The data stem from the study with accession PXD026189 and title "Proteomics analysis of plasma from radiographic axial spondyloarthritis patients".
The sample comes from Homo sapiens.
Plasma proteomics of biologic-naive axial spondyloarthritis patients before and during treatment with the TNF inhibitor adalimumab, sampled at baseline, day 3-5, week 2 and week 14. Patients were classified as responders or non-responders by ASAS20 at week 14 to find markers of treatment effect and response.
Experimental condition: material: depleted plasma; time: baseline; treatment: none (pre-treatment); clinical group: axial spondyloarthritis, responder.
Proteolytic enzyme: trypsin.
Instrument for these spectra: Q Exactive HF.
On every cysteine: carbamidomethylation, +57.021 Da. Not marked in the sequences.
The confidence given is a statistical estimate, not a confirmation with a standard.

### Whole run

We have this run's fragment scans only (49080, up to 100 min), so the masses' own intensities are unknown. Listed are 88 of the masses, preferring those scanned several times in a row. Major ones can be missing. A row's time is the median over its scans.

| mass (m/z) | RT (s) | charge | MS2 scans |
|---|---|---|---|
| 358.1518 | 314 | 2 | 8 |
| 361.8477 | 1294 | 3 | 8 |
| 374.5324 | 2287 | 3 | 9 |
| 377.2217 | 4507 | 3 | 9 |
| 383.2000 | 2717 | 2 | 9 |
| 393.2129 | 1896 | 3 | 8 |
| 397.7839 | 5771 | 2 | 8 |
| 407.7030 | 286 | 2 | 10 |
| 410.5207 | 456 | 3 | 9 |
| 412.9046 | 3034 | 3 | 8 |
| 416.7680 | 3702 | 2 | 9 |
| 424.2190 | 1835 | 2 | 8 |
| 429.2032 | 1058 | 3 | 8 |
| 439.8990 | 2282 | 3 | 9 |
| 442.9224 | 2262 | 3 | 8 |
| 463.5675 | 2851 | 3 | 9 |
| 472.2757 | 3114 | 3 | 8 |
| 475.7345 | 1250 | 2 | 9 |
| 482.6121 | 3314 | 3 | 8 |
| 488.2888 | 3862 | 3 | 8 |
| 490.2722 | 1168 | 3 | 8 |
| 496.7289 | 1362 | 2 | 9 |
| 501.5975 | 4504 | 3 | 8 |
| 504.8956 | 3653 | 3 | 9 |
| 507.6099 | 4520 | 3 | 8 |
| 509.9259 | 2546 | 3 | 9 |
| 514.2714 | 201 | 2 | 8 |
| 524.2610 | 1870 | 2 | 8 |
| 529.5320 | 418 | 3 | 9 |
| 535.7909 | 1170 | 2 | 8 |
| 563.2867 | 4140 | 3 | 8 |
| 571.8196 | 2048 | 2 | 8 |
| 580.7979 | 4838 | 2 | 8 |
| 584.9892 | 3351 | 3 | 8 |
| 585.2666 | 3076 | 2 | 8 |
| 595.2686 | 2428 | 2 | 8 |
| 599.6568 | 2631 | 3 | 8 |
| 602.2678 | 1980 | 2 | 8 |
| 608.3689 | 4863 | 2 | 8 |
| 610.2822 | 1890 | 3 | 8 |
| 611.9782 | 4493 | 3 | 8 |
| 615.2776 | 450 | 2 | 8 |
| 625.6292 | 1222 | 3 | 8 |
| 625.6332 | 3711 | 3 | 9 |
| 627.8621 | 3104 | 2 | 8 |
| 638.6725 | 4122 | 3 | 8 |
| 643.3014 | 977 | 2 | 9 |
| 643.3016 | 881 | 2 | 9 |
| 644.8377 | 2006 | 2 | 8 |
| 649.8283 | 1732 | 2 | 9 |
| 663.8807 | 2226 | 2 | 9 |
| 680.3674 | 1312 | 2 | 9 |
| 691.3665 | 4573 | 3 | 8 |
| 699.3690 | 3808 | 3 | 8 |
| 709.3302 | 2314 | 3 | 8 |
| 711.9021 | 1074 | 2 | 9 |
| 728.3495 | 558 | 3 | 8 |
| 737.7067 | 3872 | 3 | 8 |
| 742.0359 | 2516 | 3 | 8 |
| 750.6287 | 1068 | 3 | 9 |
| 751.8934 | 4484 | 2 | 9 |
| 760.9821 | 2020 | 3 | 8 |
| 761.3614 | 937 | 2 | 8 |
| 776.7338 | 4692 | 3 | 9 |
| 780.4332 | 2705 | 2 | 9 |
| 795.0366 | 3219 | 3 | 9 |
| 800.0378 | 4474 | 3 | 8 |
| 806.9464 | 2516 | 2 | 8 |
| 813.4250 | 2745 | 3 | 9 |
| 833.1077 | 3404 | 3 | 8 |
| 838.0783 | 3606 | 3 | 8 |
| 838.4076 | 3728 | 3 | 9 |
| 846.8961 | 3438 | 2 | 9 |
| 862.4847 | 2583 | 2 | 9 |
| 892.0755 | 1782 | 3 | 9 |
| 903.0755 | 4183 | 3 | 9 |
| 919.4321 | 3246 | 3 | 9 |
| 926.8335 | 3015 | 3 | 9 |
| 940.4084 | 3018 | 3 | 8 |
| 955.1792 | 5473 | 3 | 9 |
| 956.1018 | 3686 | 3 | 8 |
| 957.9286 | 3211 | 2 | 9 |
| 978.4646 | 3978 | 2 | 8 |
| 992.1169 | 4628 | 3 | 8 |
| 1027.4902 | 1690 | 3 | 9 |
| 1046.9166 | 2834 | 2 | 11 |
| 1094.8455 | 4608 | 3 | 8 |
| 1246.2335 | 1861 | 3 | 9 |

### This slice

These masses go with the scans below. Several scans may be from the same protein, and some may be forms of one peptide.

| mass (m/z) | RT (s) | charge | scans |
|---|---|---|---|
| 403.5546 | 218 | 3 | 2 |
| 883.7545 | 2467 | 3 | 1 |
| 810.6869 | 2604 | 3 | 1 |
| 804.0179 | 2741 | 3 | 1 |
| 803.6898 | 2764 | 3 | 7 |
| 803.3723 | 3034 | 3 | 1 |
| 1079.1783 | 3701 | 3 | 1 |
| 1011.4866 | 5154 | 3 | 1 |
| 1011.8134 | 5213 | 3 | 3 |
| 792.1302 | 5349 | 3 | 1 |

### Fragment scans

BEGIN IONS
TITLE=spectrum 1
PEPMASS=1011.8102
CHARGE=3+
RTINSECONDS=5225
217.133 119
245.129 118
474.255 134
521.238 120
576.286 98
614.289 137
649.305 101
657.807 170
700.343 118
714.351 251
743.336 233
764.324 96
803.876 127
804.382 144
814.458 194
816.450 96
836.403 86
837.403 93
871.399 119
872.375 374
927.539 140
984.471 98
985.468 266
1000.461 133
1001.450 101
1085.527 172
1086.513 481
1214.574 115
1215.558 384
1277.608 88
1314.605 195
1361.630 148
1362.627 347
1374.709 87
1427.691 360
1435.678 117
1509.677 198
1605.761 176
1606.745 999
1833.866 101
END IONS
Peptide candidates:
  YDKNQDVHSINLPFFETLQ[Deamidated]EYFER [fairly high]
Protein: Apolipoprotein B-100 (APOB, P04114)
Assignments: 614.289 -> y4 | 743.336 -> y5 | 872.375 -> y6 | 985.468 -> y7 | 1086.513 -> y8 | 1215.558 -> y9 | 1362.627 -> y10 | 1509.677 -> y11 | 1606.745 -> y12 | 803.876 -> y12++ | 1833.866 -> y14 | 1435.678 -> y23++ | 521.238 -> b4 | 649.305 -> b5 | 764.324 -> b6 | 1000.461 -> b8 | 1314.605 -> b11 | 657.807 -> b11++ | 1427.691 -> b12 | 714.351 -> b12++ | 836.403 -> b14++ | 217.133 -> int. PF-CO | 245.129 -> int. PF | 804.382 -> y12++ isotope

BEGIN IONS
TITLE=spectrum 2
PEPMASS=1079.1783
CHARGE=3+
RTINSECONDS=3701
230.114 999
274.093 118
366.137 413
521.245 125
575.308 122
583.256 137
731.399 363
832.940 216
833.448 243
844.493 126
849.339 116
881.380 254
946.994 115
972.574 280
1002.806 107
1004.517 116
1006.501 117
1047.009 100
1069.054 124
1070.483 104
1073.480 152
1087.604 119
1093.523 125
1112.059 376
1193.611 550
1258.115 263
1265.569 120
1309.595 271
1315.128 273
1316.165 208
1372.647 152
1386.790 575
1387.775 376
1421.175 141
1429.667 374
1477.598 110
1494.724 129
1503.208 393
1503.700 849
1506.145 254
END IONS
Peptide candidates:
  TQFNN[Deamidated]NEYSQDLDAYNTKDKIGVELTGR picked at isotope +1 [medium]
  TQFN[Deamidated]NNEYSQDLDAYNTKDKIGVELTGR picked at isotope +1 [very low]
Protein: Apolipoprotein B-100 (APOB, P04114)
Assignments (top candidate): 575.308 -> y5 | 731.399 -> y7 | 844.493 -> y8 | 972.574 -> y9 | 1087.604 -> y10 | 832.940 -> y15++ | 946.994 -> y17++ | 1004.517 -> y18++ | 1112.059 -> y20++ | 1193.611 -> y21++ | 1258.115 -> y22++ | 1315.128 -> y23++ | 1372.647 -> y24++ | 1429.667 -> y25++ | 1503.208 -> y26++ | 230.114 -> b2 | 849.339 -> b7 | 1421.175 -> y25-NH3++ | 833.448 -> y15++ isotope | 1503.700 -> y26++ isotope

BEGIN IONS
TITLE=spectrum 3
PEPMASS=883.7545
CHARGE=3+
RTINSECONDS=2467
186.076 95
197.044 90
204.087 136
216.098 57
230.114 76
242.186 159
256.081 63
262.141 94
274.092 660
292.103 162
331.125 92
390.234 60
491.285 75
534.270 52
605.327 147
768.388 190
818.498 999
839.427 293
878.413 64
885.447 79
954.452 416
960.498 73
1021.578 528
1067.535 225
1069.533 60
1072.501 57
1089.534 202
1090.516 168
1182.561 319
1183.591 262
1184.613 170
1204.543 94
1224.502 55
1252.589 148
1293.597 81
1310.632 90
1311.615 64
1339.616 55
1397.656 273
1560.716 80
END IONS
Peptide candidates:
  LKTQFNNNEYSQDLDAYNTKDK [high]
Protein: Apolipoprotein B-100 (APOB, P04114)
Assignments: 262.141 -> y2 | 390.234 -> y3 | 491.285 -> y4 | 605.327 -> y5 | 768.388 -> y6 | 839.427 -> y7 | 954.452 -> y8 | 1067.535 -> y9 | 534.270 -> y9++ | 1182.561 -> y10 | 1310.632 -> y11 | 1397.656 -> y12 | 1560.716 -> y13 | 1204.543 -> y20++ | 242.186 -> b2 | 960.498 -> b8 | 1089.534 -> b9 | 1252.589 -> b10 | 1339.616 -> b11 | 1293.597 -> y11-NH3 | 1072.501 -> b9-NH3 | 216.098 -> int. SQ | 230.114 -> int. TQ | 331.125 -> int. SQD

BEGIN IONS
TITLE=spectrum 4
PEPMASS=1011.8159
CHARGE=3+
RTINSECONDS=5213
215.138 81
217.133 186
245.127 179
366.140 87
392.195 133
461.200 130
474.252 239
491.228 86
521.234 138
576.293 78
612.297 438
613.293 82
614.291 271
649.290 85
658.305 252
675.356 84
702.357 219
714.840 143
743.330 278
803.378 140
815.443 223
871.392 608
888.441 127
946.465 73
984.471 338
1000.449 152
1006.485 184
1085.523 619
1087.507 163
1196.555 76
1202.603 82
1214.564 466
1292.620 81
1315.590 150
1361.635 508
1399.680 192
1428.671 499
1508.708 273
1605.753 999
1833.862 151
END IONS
The same precursor as scan 1 and at about the same time. A modification may sit on another residue here, which would move the fragments between the two sites. Recurring here: that scan's b4, b5, b8, y4, y5 and y14.
Peptide candidates:
  YDKNQDVHSIN[Deamidated]LPFFETLQEYFER [fairly high]
Protein: Apolipoprotein B-100 (APOB, P04114)
Assignments: 614.291 -> y4 | 743.330 -> y5 | 871.392 -> y6 | 984.471 -> y7 | 1085.523 -> y8 | 1214.564 -> y9 | 1361.635 -> y10 | 1508.708 -> y11 | 1605.753 -> y12 | 803.378 -> y12++ | 1833.862 -> y14 | 521.234 -> b4 | 649.290 -> b5 | 1000.449 -> b8 | 1315.590 -> b11 | 658.305 -> b11++ | 1428.671 -> b12 | 714.840 -> b12++ | 1196.555 -> y9-H2O | 215.138 -> int. TL | 217.133 -> int. PF-CO | 245.127 -> int. PF | 392.195 -> int. PFF

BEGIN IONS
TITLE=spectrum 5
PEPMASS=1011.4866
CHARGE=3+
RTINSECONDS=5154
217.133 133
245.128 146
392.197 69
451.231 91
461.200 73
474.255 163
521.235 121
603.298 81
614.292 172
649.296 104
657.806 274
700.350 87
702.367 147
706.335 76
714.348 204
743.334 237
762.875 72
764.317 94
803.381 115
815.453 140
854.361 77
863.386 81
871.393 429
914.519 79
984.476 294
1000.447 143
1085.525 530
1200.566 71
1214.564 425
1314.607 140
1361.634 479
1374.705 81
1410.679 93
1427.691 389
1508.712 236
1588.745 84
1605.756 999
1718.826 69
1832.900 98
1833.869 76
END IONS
Compared with scan 1, the neutral mass is about 0.97 Da lighter. The peaks in common include that scan's b6, b8, b11, b11++, b12, b12++, y4 and y5. Shifted by that mass: scan 1's y6 to 871.393, y7 to 984.476, y8 to 1085.525, y9 to 1214.564, y10 to 1361.634.
Peptide candidates:
  YDKNQDVHSINLPFFETLQEYFER [high]
Protein: Apolipoprotein B-100 (APOB, P04114)
Assignments: 451.231 -> y3 | 614.292 -> y4 | 743.334 -> y5 | 871.393 -> y6 | 984.476 -> y7 | 1085.525 -> y8 | 1214.564 -> y9 | 1361.634 -> y10 | 1508.712 -> y11 | 1605.756 -> y12 | 803.381 -> y12++ | 1718.826 -> y13 | 521.235 -> b4 | 649.296 -> b5 | 764.317 -> b6 | 863.386 -> b7 | 1000.447 -> b8 | 1200.566 -> b10 | 1314.607 -> b11 | 657.806 -> b11++ | 1427.691 -> b12 | 714.348 -> b12++ | 762.875 -> b13++ | 854.361 -> y6-NH3 | 217.133 -> int. PF-CO | 245.128 -> int. PF | 392.197 -> int. PFF

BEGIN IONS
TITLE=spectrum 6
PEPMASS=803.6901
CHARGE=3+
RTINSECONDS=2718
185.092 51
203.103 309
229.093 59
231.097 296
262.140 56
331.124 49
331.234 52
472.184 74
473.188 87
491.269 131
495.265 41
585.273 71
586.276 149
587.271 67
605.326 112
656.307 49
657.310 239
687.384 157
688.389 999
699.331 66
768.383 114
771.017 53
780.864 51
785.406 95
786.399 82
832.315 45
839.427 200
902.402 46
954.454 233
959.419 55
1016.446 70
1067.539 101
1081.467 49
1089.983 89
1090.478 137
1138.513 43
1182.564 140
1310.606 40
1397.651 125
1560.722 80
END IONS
Compared with scan 3, this peptide measures about 240.19 Da lighter. Recurring here: that scan's y5, y6, y7, y8, y9, y10, y12 and y13.
Peptide candidates:
  TQ[Deamidated]FNNNEYSQDLDAYNTKDK [fairly high]
Protein: Apolipoprotein B-100 (APOB, P04114)
Assignments: 262.140 -> y2 | 605.326 -> y5 | 768.383 -> y6 | 839.427 -> y7 | 954.454 -> y8 | 1067.539 -> y9 | 1182.564 -> y10 | 1397.651 -> y12 | 699.331 -> y12++ | 1560.722 -> y13 | 780.864 -> y13++ | 902.402 -> y15++ | 959.419 -> y16++ | 1016.446 -> y17++ | 1089.983 -> y18++ | 231.097 -> b2 | 1081.467 -> y18-NH3++ | 832.315 -> b7-NH3 | 203.103 -> a2 | 229.093 -> int. NN | 331.124 -> int. SQD | 1090.478 -> y18++ isotope

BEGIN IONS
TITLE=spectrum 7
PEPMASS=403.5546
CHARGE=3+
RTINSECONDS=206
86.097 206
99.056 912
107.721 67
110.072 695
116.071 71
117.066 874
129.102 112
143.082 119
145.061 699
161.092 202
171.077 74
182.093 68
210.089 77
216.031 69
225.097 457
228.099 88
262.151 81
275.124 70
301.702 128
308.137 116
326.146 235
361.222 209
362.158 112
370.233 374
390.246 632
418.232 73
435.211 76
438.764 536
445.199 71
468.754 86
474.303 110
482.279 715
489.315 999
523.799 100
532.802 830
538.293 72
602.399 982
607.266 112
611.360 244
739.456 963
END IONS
Peptide candidates:
  GSTSHHLVSRK [high]
Protein: Apolipoprotein B-100 (APOB, P04114)
Assignments: 390.246 -> y3 | 489.315 -> y4 | 602.399 -> y5 | 301.702 -> y5++ | 739.456 -> y6 | 370.233 -> y6++ | 438.764 -> y7++ | 482.279 -> y8++ | 532.802 -> y9++ | 145.061 -> b2 | 607.266 -> b6 | 129.102 -> y1-H2O | 523.799 -> y9-H2O++ | 228.099 -> b3-H2O | 117.066 -> a2 | 225.097 -> int. SH | 275.124 -> int. HH | 308.137 -> int. TSH-H2O | 326.146 -> int. TSH | 362.158 -> int. SHH | 86.097 -> L/I immonium | 110.072 -> H immonium

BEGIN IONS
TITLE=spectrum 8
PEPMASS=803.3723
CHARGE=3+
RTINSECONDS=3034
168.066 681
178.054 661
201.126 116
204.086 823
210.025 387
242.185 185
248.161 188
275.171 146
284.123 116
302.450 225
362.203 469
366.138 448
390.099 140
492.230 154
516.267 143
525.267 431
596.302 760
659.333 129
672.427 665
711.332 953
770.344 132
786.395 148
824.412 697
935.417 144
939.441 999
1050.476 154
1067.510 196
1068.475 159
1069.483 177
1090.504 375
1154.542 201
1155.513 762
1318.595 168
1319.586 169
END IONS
Peptide candidates:
  LKTQFNNNEYSQ[Deamidated]DLDAYNTK picked at isotope +1 [very low]
  LKTQ[Deamidated]FNNNEYSQDLDAYNTK picked at isotope +1 [very low]
  LKTQ[Deamidated]FNNNEYSQ[Deamidated]DLDAYNTK [very low]
  LKTQFNN[Deamidated]NEYSQ[Deamidated]DLDAYNTK [very low]
Protein: Apolipoprotein B-100 (APOB, P04114), if the peptide is right
Assignments (top candidate): 248.161 -> y2 | 362.203 -> y3 | 525.267 -> y4 | 596.302 -> y5 | 711.332 -> y6 | 824.412 -> y7 | 939.441 -> y8 | 1068.475 -> y9 | 1155.513 -> y10 | 1318.595 -> y11 | 242.185 -> b2 | 1050.476 -> y9-H2O | 1069.483 -> y9 isotope

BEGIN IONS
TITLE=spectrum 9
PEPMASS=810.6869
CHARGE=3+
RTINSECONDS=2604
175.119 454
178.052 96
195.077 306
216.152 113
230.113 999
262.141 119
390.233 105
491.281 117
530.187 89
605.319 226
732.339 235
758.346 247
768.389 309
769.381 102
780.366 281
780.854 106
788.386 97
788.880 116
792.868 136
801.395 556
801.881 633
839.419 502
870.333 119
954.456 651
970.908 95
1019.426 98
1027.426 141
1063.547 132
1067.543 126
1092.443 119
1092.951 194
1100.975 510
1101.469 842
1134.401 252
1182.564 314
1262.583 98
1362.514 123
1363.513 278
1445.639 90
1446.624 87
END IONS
Against scan 6, this peptide measures about 20.99 Da heavier. Shared peaks include scan 6's y2, y5, y6, y7, y8, y9, y10 and y13++.
Peptide candidates:
  TQFNNNEYSQDLDAYNTKDK with a sodium ion in place of a proton (+21.982 Da) (unlocalised) [fairly high]
Protein: Apolipoprotein B-100 (APOB, P04114)
Assignments: 262.141 -> y2 | 390.233 -> y3 | 491.281 -> y4 | 605.319 -> y5 | 768.389 -> y6 | 839.419 -> y7 | 954.456 -> y8 | 1067.543 -> y9 | 1182.564 -> y10 | 780.854 -> y13++ | 1027.426 -> y17++ | 1100.975 -> y18++ | 230.113 -> b2 | 870.333 -> b7 | 1363.513 -> b11 | 1092.443 -> y18-NH3++ | 530.187 -> int. E[Cation:Na]YSQ | 1092.951 -> y18-NH3++ isotope | 1101.469 -> y18++ isotope

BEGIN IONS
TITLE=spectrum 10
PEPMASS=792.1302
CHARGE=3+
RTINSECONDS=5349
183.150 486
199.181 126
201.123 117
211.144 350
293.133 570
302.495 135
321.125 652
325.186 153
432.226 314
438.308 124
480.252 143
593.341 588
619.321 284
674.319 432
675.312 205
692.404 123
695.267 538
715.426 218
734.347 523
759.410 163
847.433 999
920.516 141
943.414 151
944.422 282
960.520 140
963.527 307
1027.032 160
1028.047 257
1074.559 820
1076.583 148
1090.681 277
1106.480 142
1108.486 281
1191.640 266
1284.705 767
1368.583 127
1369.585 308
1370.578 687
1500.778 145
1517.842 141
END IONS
Peptide candidates:
  PIKVPLLLSEPINIIDALEMR [high]
Protein: Apolipoprotein B-100 (APOB, P04114)
Assignments: 619.321 -> y5 | 734.347 -> y6 | 847.433 -> y7 | 960.520 -> y8 | 1074.559 -> y9 | 1284.705 -> y11 | 1500.778 -> y13 | 920.516 -> y16++ | 211.144 -> b2 | 438.308 -> b4 | 1090.681 -> b10 | 183.150 -> a2 | 325.186 -> int. PIN

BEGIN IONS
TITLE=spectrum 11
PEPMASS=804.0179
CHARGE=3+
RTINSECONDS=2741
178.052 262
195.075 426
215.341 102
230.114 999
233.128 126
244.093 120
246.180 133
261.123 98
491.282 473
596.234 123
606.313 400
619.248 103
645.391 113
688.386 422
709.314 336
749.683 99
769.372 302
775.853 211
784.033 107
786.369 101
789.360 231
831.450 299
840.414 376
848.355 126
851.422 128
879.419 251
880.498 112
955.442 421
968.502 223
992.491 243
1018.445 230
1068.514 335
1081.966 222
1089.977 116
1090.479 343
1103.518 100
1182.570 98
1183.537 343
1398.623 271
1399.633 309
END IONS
Peptide candidates:
  TQFNNNEYSQDLDAYN[Deamidated]TKDK picked at isotope +1 [medium]
  TQFNNNEYSQ[Deamidated]DLDAYN[Deamidated]TKDK [very low]
Protein: Apolipoprotein B-100 (APOB, P04114)
Assignments (top candidate): 491.282 -> y4 | 606.313 -> y5 | 769.372 -> y6 | 840.414 -> y7 | 955.442 -> y8 | 1068.514 -> y9 | 1183.537 -> y10 | 1398.623 -> y12 | 1090.479 -> y18++ | 230.114 -> b2 | 848.355 -> b7 | 1081.966 -> y18-NH3++ | 244.093 -> int. NE | 1399.633 -> y12 isotope

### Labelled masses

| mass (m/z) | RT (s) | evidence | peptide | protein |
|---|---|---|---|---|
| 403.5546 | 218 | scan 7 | GSTSHHLVSRK | APOB |
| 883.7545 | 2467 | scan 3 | LKTQFNNNEYSQDLDAYNTKDK | APOB |
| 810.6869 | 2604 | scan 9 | TQFNNNEYSQDLDAYNTKDK + a sodium ion in place of a proton (+21.982 Da) (site open) | APOB |
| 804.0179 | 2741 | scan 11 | TQFNNNEYSQDLDAYN[Deamidated]TKDK picked at isotope +1 (modification uncertain) | APOB |
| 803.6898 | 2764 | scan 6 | TQ[Deamidated]FNNNEYSQDLDAYNTKDK | APOB |
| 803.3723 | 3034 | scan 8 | LKTQFNNNEYSQ[Deamidated]DLDAYNTK picked at isotope +1 (only a guess) | APOB, if the peptide is right |
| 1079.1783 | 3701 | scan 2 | TQFNN[Deamidated]NEYSQDLDAYNTKDKIGVELTGR picked at isotope +1 (uncertain) | APOB |
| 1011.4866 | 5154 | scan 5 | YDKNQDVHSINLPFFETLQEYFER | APOB |
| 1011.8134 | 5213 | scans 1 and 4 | YDKNQDVHSINLPFFETLQ[Deamidated]EYFER | APOB |
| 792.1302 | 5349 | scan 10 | PIKVPLLLSEPINIIDALEMR | APOB |

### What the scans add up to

- Scans 1, 2, 3, 4, 5, 6, 7, 9, 10 and 11: 6 peptides of Apolipoprotein B-100 (APOB, P04114). These scans cover residues 1948-1958, 1983-2012, 2023-2043 and 2060-2083 of its 4563 residues. Scan 8 may belong here too.